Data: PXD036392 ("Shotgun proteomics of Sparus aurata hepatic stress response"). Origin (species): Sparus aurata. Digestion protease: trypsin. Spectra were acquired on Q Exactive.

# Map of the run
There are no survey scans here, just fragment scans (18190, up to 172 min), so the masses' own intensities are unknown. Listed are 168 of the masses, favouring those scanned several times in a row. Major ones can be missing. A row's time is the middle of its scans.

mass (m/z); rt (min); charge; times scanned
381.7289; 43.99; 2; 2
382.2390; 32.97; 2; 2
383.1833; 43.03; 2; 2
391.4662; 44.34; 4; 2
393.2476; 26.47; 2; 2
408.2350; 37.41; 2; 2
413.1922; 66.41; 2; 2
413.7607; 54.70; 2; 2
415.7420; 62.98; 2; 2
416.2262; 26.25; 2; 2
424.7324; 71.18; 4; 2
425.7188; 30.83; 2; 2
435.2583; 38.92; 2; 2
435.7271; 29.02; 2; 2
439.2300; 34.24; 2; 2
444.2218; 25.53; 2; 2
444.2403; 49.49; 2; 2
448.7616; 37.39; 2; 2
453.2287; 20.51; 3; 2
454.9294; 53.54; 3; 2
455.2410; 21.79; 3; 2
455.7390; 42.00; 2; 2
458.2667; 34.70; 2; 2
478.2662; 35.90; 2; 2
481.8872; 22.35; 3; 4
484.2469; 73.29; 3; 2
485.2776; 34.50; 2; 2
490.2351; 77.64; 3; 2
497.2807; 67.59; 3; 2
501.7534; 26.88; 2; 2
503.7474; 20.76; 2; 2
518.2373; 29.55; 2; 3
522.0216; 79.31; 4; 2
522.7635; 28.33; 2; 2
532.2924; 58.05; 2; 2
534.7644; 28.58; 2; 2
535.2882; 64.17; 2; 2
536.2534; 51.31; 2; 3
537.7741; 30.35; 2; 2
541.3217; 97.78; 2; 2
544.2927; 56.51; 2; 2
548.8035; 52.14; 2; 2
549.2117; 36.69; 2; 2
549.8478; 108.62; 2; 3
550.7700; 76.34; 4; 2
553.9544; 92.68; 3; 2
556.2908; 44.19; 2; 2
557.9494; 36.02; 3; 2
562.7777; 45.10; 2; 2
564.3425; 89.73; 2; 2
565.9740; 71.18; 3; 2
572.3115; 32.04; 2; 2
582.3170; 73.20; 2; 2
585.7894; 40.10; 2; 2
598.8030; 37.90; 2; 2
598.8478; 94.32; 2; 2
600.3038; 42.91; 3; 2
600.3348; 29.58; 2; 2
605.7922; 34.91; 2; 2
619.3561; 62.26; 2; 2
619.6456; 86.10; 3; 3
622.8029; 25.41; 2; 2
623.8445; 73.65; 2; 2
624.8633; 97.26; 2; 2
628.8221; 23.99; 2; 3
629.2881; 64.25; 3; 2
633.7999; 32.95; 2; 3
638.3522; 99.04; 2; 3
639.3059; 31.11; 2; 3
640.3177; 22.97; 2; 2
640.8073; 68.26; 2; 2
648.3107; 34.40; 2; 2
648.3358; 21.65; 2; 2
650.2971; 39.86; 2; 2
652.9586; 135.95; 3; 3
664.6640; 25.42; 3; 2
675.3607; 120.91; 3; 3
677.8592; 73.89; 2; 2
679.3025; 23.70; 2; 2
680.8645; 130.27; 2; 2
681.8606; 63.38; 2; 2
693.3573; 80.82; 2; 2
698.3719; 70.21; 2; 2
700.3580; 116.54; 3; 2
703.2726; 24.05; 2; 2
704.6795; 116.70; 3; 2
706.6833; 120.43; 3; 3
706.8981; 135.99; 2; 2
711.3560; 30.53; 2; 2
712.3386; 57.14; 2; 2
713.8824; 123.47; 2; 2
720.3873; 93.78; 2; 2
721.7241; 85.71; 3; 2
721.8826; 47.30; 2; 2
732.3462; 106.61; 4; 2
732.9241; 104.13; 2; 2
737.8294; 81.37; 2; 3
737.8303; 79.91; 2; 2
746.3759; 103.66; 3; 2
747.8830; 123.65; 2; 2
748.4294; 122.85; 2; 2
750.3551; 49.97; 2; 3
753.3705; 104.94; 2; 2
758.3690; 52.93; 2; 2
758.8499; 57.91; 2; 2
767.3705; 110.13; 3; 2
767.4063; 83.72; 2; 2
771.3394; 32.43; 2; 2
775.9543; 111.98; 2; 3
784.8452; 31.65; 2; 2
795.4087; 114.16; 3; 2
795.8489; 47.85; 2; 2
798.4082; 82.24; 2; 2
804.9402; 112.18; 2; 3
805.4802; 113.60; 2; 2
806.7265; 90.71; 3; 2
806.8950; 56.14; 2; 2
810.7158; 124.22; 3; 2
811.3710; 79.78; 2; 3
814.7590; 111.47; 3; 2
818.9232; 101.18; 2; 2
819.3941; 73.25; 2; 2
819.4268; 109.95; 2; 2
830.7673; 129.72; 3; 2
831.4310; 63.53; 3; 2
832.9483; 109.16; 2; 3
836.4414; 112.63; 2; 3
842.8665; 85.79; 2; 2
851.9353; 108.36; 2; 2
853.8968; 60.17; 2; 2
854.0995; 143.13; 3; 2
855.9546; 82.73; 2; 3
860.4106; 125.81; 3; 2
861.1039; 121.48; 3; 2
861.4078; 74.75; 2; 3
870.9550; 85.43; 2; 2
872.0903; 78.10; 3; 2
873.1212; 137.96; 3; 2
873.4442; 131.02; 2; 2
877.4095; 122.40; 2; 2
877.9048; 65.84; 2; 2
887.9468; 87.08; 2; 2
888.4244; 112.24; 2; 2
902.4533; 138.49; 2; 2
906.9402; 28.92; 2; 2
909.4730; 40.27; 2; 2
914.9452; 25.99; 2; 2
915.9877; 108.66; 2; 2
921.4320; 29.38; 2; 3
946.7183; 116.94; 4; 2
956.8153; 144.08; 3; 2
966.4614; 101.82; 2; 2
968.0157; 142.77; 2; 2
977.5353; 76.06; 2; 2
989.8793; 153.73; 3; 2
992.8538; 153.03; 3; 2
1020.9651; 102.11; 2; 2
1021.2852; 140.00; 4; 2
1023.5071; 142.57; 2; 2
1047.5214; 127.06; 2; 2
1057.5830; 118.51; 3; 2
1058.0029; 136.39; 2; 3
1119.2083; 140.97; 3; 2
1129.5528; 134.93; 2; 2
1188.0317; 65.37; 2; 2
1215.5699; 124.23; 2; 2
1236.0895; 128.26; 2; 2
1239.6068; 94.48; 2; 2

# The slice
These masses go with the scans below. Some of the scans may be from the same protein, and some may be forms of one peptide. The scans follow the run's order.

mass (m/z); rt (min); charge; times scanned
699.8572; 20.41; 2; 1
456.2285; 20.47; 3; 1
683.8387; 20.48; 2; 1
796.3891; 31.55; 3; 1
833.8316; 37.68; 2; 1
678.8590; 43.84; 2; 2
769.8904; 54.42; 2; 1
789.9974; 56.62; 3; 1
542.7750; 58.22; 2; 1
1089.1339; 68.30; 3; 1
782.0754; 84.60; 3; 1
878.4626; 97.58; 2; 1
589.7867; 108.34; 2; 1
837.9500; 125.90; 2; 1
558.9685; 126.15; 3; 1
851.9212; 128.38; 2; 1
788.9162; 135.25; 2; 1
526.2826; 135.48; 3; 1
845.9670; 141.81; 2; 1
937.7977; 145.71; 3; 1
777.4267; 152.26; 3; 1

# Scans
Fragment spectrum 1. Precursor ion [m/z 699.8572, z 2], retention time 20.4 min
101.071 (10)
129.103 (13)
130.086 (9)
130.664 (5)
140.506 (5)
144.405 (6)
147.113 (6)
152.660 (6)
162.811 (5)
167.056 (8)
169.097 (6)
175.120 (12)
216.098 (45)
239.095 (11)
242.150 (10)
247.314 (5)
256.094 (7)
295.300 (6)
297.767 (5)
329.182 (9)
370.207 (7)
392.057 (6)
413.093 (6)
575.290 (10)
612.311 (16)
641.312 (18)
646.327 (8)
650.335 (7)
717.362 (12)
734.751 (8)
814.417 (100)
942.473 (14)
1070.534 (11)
Fragment annotation: 175.120 [y1 +R], 575.290 [y5], 646.327 [y6 +A], 717.362 [y7 +A], 814.417 [y8 +P], 942.473 [y9 +Q], 1070.534 [y10 +Q], 216.098 [b2 +SQ], 329.182 [b3 +L], 169.097 [int(PA)], 242.150 [int(QL)], 370.207 [int(QLQ)], 101.071 [immonium Q]
Peptide candidates:
* SQLQQPAAGSQQR (almost certain)
Protein: Zinc finger CCCH domain-containing protein 14 (zc3h14, A0A671V9Q2)

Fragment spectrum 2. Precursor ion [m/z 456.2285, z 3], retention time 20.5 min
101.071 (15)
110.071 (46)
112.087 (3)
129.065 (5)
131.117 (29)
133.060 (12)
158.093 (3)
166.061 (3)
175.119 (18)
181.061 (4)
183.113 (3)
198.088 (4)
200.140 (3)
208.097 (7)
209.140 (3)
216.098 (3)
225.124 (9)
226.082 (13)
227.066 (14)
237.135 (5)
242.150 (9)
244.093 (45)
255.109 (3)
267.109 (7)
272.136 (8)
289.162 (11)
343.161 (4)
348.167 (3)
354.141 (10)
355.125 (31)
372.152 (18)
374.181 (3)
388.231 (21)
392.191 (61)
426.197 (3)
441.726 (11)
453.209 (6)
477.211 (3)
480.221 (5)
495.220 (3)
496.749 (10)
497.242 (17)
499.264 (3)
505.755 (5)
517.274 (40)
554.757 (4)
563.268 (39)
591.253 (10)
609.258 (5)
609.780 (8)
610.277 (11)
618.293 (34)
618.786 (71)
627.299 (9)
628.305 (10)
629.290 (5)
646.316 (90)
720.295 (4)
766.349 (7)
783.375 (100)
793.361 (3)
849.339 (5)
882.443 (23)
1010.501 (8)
Fragment annotation: 175.119 [y1 +R], 289.162 [y2 +N], 388.231 [y3 +V], 517.274 [y4 +E], 646.316 [y5 +E], 783.375 [y6 +H], 392.191 [y6++], 882.443 [y7 +V], 441.726 [y7++], 1010.501 [y8 +Q], 505.755 [y8++], 563.268 [y9++ +D], 627.299 [y10++ +Q], 242.150 [b2 +IQ], 158.093 [y1-NH3], 272.136 [y2-NH3], 499.264 [y4-H2O], 628.305 [y5-H2O], 629.290 [y5-NH3], 766.349 [y6-NH3], 496.749 [y8-H2O++], 497.242 [y8-NH3++], 554.757 [y9-NH3++], 618.293 [y10-H2O++], 618.786 [y10-NH3++], 225.124 [b2-NH3], 209.140 [int(VH-CO)], 216.098 [int(QD-CO)], 237.135 [int(VH)], 244.093 [int(QD)], 267.109 [int(HE)], 343.161 [int(DQV)], 372.152 [int(QDQ)], 480.221 [int(DQVH)], 495.220 [int(VHEE)], 101.071 [immonium Q], 110.071 [immonium H], 112.087 [immonium R-NH3]
Peptide candidates:
* IQDQVHEEVNR (almost certain)
Protein: Uncharacterized protein (LOC115574503, A0A671X3S2)

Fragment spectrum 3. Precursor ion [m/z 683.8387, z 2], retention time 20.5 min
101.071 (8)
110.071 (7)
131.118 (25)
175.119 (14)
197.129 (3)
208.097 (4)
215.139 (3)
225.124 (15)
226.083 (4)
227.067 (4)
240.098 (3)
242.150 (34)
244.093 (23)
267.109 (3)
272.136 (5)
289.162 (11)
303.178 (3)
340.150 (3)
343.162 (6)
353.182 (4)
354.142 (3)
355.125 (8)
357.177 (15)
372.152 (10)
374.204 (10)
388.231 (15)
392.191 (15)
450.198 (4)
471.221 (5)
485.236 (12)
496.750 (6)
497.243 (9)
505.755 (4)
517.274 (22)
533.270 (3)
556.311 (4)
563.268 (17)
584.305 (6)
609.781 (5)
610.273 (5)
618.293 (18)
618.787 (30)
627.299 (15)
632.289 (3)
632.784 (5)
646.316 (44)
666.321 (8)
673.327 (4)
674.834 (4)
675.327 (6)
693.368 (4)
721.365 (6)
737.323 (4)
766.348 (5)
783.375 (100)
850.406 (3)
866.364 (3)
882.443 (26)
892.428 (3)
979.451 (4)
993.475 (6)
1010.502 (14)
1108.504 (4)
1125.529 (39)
Same neutral mass as scan 2, in a different charge state and at about the same time. Recurring here: that scan's y5, y6, y6++, y7, y8, y8++, y9++ and y10++.
Fragment annotation: 175.119 [y1 +R], 289.162 [y2 +N], 388.231 [y3 +V], 517.274 [y4 +E], 646.316 [y5 +E], 783.375 [y6 +H], 392.191 [y6++], 882.443 [y7 +V], 1010.502 [y8 +Q], 505.755 [y8++], 1125.529 [y9 +D], 563.268 [y9++], 627.299 [y10++ +Q], 242.150 [b2 +IQ], 357.177 [b3 +D], 485.236 [b4 +Q], 584.305 [b5 +V], 721.365 [b6 +H], 850.406 [b7 +E], 979.451 [b8 +E], 272.136 [y2-NH3], 766.348 [y6-NH3], 993.475 [y8-NH3], 496.750 [y8-H2O++], 497.243 [y8-NH3++], 1108.504 [y9-NH3], 618.293 [y10-H2O++], 618.787 [y10-NH3++], 225.124 [b2-NH3], 340.150 [b3-NH3], 556.311 [a5], 693.368 [a6], 674.834 [precursor-H2O++], 675.327 [precursor-NH3++], 244.093 [int(QD)], 267.109 [int(HE)], 343.162 [int(DQV)], 372.152 [int(QDQ)], 471.221 [int(QDQV)], 101.071 [immonium Q], 110.071 [immonium H]
Peptide candidates:
* IQDQVHEEVNR (almost certain)
Protein: Uncharacterized protein (LOC115574503, A0A671X3S2)

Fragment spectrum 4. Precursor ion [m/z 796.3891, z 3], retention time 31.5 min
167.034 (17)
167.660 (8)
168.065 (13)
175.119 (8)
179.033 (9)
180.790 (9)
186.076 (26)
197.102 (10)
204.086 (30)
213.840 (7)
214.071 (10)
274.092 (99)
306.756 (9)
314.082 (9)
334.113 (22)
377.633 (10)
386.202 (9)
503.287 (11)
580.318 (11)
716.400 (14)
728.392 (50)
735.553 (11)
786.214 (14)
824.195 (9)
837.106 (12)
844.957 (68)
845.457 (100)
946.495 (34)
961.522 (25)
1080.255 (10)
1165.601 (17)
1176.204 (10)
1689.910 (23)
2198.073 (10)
Fragment annotation: none
Peptide candidates: unassigned

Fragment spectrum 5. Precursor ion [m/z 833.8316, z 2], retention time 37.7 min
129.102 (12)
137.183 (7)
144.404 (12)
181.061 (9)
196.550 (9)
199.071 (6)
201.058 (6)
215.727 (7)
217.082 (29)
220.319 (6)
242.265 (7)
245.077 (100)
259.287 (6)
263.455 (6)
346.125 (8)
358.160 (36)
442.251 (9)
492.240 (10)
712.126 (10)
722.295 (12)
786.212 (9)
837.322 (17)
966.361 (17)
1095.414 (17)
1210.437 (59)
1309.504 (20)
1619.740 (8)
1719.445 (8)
Fragment annotation: 492.240 [y4], 722.295 [y6 +DD], 837.322 [y7 +D], 966.361 [y8 +E], 1095.414 [y9 +E], 1210.437 [y10 +D], 1309.504 [y11 +V], 245.077 [b2 +DE], 358.160 [b3 +I], 217.082 [a2]
Peptide candidates:
* DEIVDEEDDDESTR (almost certain)
Protein: Endoplasmin (HSP90B1, A0A671XH81)

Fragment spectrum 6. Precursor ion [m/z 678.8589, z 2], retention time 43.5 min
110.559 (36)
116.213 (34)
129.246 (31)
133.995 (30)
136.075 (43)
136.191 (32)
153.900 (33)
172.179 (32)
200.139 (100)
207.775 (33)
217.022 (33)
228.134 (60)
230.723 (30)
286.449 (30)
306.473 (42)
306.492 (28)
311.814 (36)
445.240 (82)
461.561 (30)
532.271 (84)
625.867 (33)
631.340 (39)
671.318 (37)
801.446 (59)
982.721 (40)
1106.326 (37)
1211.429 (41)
Fragment annotation: 445.240 [y4], 532.271 [y5 +S], 631.340 [y6 +V], 801.446 [y8 +GL], 228.134 [b2 +NL], 200.139 [a2]
Peptide candidates:
* NLEQAGLVSPSNK (highly likely)
Protein: IQ motif containing GTPase activating protein 2 (IQGAP2, A0A671TM12)

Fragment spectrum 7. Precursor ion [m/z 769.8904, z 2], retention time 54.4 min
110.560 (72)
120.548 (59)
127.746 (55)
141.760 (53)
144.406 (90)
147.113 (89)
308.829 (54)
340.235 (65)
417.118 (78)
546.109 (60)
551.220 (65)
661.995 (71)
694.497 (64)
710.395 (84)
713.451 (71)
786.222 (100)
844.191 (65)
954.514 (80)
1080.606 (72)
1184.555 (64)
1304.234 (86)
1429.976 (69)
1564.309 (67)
Fragment annotation: none
Peptide candidates: no confident match

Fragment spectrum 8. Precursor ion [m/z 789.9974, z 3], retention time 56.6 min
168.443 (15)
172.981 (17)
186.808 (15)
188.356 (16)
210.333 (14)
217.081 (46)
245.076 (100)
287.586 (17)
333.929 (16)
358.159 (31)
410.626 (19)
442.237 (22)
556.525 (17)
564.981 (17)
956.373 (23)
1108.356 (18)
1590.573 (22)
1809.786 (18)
Fragment annotation: 956.373 [y16++], 245.076 [b2 +DE], 358.159 [b3 +I], 217.081 [a2]
Peptide candidates:
* DEIVDEEDDDESTRTDKDEL (less likely)
* DEIVDEEDDDESTRTDKDEI (less likely)
Protein: Endoplasmin (HSP90B1, A0A671XH81), if the peptide is right

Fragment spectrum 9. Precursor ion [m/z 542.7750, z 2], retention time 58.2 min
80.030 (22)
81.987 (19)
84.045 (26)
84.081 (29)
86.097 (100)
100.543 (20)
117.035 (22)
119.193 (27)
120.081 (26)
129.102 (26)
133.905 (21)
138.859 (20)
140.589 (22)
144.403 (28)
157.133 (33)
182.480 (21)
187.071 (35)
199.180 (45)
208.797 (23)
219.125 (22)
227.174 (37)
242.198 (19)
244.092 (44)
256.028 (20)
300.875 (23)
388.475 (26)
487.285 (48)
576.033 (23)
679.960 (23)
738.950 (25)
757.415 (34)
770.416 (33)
Fragment annotation: 487.285 [y5], 770.416 [y7 +PW], 187.071 [b2 +AD], 244.092 [b3 +G], 129.102 [y1-H2O], 84.081 [immonium K-NH3]
Peptide candidates:
* ADGAPWPSVGK (highly likely)
Protein: Dihydropyrimidine dehydrogenase [NADP(+)] (DPYD, A0A671UTQ1)

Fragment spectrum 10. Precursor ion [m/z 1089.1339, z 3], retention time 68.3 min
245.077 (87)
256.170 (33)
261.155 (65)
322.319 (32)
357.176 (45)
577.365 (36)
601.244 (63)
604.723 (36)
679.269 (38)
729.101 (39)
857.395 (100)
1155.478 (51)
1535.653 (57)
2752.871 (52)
Fragment annotation: 261.155 [y2 +NK], 857.395 [y8], 1535.653 [y14], 245.077 [b2 +DE], 601.244 [b5 +LNE], 357.176 [int(ELN)], 679.269 [int(PEGEEH)]
Peptide candidates:
* DELNELDQSNVTEENPEGEEHPPADSENK (about even)
Protein: SERPINE1 mRNA binding protein 1a (SERBP1, A0A671W122), if the peptide is right

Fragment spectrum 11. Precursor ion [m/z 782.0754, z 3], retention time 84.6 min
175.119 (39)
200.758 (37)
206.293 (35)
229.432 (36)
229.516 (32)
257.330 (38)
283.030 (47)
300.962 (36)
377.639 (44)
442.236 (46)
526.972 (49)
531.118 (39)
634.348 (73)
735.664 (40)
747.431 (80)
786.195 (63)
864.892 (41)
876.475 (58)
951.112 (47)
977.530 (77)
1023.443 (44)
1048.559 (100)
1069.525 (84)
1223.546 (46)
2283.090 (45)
Fragment annotation: 175.119 [y1 +R], 634.348 [y6], 747.431 [y7 +L], 876.475 [y8 +E], 977.530 [y9 +T], 1048.559 [y10 +A], 1069.525 [b9]
Peptide candidates:
* IDQLERENAVQATELTSLGTR (highly likely)
Protein: a variant or close relative of C1q domain-containing protein (A0A671X089)

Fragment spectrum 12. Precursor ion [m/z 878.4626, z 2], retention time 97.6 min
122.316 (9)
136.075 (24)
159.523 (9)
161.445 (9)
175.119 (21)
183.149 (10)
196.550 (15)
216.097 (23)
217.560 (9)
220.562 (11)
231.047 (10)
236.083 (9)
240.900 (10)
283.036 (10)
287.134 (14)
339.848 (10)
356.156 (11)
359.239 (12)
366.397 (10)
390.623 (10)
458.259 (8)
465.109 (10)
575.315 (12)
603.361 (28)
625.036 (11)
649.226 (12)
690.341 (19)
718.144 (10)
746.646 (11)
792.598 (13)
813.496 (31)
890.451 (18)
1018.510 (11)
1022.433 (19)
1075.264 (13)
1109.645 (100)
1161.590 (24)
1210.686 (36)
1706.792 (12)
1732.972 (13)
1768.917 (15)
Fragment annotation: 175.119 [y1 +R], 603.361 [y5], 813.496 [y7 +PI], 1109.645 [y10 +PAQ], 1210.686 [y11 +T], 216.097 [b2 +TN], 287.134 [b3 +A]
Peptide candidates:
* TNAC[+57.0215]VTPAQPIPAFIR (highly likely)
Protein: Arsenite methyltransferase (AS3MT, A0A671TYC6)

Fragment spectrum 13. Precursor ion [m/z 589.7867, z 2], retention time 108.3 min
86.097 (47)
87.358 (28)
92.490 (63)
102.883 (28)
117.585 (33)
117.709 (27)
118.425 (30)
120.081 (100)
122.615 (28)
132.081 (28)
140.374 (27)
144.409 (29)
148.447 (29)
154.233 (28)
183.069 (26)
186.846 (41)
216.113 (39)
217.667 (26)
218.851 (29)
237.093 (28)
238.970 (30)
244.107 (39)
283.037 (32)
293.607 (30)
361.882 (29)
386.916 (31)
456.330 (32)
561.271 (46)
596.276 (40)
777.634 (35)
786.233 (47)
Fragment annotation: 561.271 [y5], 244.107 [b2 +GW], 216.113 [a2], 86.097 [immonium L/I], 120.081 [immonium F]
Peptide candidates:
* GWFINPMGEK (about even)
Protein: Anion exchange protein (SLC4A1, A0A671YQ03), if the peptide is right

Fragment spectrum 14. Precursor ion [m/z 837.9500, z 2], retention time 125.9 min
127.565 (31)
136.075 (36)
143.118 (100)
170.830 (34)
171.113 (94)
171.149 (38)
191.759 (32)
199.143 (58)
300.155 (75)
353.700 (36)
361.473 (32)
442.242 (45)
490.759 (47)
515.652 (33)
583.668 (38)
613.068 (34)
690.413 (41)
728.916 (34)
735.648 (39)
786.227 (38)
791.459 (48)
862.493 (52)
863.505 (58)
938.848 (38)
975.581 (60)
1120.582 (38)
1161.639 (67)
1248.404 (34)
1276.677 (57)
Fragment annotation: 690.413 [y6], 791.459 [y7 +T], 862.493 [y8 +A], 975.581 [y9 +L], 1161.639 [y11 +GE], 1276.677 [y12 +D], 171.113 [b2 +AV], 300.155 [b3 +E], 143.118 [a2]
Peptide candidates:
* AVEVDGELATILTSTR (almost certain)
Protein: a variant or close relative of Arsenite methyltransferase (AS3MT, A0A671TYC6)

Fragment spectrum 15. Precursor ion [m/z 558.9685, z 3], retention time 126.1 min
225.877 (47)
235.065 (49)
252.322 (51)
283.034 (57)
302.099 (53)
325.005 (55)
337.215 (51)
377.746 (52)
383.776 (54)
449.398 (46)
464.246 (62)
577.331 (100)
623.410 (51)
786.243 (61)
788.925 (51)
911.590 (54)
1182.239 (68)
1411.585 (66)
Fragment annotation: 464.246 [y4], 577.331 [y5 +L]
Peptide candidates:
* AVEVDGELATILTSTR (about even)
Protein: a variant or close relative of Arsenite methyltransferase (AS3MT, A0A671TYC6), if the peptide is right

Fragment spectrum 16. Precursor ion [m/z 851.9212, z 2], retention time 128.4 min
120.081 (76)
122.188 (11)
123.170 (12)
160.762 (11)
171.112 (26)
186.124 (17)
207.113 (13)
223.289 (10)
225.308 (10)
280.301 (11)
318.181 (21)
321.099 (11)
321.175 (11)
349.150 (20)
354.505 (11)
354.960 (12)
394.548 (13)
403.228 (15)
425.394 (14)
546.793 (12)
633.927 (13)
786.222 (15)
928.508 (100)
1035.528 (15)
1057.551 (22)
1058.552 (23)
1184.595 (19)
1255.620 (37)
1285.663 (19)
Fragment annotation: 321.175 [y3 +SSK], 1184.595 [y10], 1255.620 [y11 +A], 349.150 [b3 +FSN], 207.113 [a2], 120.081 [immonium F]
Peptide candidates:
* FSNVADLDIMLYSSK (highly likely)
Protein: Glycine--tRNA ligase (GARS1, A0A671WEN4)
Probably co-isolated: AVFVDLEPTVIDEVR [z=2] - 171.112 [b2], 318.181 [b3], 403.228 [y3], 928.508 [y8], 1057.551 [y9], 1285.663 [y11]

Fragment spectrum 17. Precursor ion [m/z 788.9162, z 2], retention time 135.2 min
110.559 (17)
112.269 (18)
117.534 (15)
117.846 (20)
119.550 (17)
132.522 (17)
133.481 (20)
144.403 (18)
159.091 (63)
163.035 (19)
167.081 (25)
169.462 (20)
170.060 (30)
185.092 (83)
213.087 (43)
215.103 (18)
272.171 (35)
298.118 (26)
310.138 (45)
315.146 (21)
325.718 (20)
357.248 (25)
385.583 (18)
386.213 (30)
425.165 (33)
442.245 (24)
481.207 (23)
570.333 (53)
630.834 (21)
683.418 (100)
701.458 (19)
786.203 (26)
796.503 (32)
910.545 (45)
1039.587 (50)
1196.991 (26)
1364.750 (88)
Fragment annotation: 272.171 [y2 +PR], 386.213 [y3 +N], 570.333 [y5 +AL], 683.418 [y6 +L], 796.503 [y7 +I], 910.545 [y8 +N], 1039.587 [y9 +E], 1364.750 [y12 +PDI], 213.087 [b2 +DP], 310.138 [b3 +P], 425.165 [b4 +D], 185.092 [a2]
Peptide candidates:
* DPPDIENILALNPR (almost certain)
Protein: Dihydropyrimidine dehydrogenase [NADP(+)] (DPYD, A0A671UTQ1)

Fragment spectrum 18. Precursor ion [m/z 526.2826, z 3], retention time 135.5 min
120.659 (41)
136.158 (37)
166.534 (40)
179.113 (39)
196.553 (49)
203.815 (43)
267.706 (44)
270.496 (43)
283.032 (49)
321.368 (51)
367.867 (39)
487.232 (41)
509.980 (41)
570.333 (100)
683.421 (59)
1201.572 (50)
Fragment annotation: 570.333 [y5], 683.421 [y6 +L]
Peptide candidates:
* DPPDIENILALNPR (about even)
Protein: Dihydropyrimidine dehydrogenase [NADP(+)] (DPYD, A0A671UTQ1), if the peptide is right

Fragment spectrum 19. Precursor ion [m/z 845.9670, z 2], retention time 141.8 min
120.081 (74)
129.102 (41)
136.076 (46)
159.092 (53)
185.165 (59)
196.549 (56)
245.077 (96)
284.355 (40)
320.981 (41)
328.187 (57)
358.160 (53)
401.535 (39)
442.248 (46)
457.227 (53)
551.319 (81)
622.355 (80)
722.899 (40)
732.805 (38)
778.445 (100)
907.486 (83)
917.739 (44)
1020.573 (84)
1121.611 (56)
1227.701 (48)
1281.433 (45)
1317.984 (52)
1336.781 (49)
Fragment annotation: 551.319 [y4], 622.355 [y5 +A], 778.445 [y7 +GV], 907.486 [y8 +E], 1020.573 [y9 +L], 1121.611 [y10 +T], 328.187 [b3 +VLD], 457.227 [b4 +E], 129.102 [y1-H2O], 185.165 [a2], 245.077 [int(DE)], 358.160 [int(LDE)], 136.076 [immonium Y]
Peptide candidates:
* VLDELTLEGVAQYIK (almost certain)
Protein: NAD-dependent protein deacetylase (SIRT2, A0A1P7XN06)

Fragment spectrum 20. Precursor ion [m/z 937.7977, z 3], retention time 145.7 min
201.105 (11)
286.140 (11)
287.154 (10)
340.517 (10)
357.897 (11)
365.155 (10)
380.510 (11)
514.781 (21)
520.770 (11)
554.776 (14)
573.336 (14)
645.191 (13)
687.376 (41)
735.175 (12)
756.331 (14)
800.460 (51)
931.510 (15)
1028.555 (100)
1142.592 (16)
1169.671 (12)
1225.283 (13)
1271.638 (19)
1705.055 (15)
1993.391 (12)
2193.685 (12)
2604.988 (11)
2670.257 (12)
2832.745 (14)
Fragment annotation: 573.336 [y5], 687.376 [y6 +N], 800.460 [y7 +I], 931.510 [y8 +M], 1028.555 [y9 +P], 514.781 [y9++], 1142.592 [y10 +N], 1271.638 [y11 +E], 286.140 [b3 +LGD]
Peptide candidates:
* LGDPAEFAHMVTSLAENPMINGEVIR (highly likely)
Protein: 3-hydroxyacyl-CoA dehydrogenase type-2 (HSD17B10, A0A671VGZ6)

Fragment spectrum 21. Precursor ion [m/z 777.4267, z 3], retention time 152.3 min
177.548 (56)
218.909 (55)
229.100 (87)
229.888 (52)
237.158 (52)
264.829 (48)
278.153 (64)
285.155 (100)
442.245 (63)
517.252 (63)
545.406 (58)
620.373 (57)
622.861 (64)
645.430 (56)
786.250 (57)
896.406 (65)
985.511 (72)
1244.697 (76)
Fragment annotation: 278.153 [y2 +MK], 1244.697 [y11], 622.861 [y11++], 285.155 [b3 +NLG], 985.511 [b11]
Peptide candidates:
* NLGMIAGGTGITPMLQIITAVMK (about even)
Protein: NADH-cytochrome b5 reductase (CYB5R3, A0A671XFI9), if the peptide is right

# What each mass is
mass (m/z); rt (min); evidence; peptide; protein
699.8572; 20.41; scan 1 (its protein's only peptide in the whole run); SQLQQPAAGSQQR; zc3h14 (rests on one peptide)
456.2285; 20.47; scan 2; IQDQVHEEVNR; Uncharacterized protein (A0A671X3S2)
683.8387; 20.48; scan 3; IQDQVHEEVNR; Uncharacterized protein (A0A671X3S2)
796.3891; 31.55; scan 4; unknown; -
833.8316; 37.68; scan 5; DEIVDEEDDDESTR; HSP90B1
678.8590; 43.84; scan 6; NLEQAGLVSPSNK; IQGAP2
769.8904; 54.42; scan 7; unknown; -
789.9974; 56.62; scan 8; DEIVDEEDDDESTRTDKDEL (only a guess); HSP90B1, if the peptide is right
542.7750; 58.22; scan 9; ADGAPWPSVGK; DPYD
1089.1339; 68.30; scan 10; DELNELDQSNVTEENPEGEEHPPADSENK (uncertain); SERBP1, if the peptide is right
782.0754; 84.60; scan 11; IDQLERENAVQATELTSLGTR; a variant or close relative of C1q domain-containing protein (A0A671X089)
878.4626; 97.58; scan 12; TNAC[+57.0215]VTPAQPIPAFIR; AS3MT
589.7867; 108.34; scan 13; GWFINPMGEK (uncertain); SLC4A1, if the peptide is right
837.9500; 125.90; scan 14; AVEVDGELATILTSTR; a variant or close relative of AS3MT
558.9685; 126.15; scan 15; AVEVDGELATILTSTR (uncertain); a variant or close relative of AS3MT, if the peptide is right
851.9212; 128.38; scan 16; FSNVADLDIMLYSSK; GARS1
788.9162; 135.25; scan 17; DPPDIENILALNPR; DPYD
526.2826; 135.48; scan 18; DPPDIENILALNPR (uncertain); DPYD, if the peptide is right
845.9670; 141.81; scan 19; VLDELTLEGVAQYIK; SIRT2
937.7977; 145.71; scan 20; LGDPAEFAHMVTSLAENPMINGEVIR; HSD17B10
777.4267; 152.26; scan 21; NLGMIAGGTGITPMLQIITAVMK (uncertain); CYB5R3, if the peptide is right

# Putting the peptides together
- Scans 9 and 17: 2 peptides of Dihydropyrimidine dehydrogenase [NADP(+)] (DPYD, A0A671UTQ1). These scans cover residues 5-18 and 743-753 of its 1020 residues. Scan 18 may belong here too.
- Scans 12 and 14: 2 peptides of Arsenite methyltransferase (AS3MT, A0A671TYC6) or of its close relatives. Scan 15 may belong here too.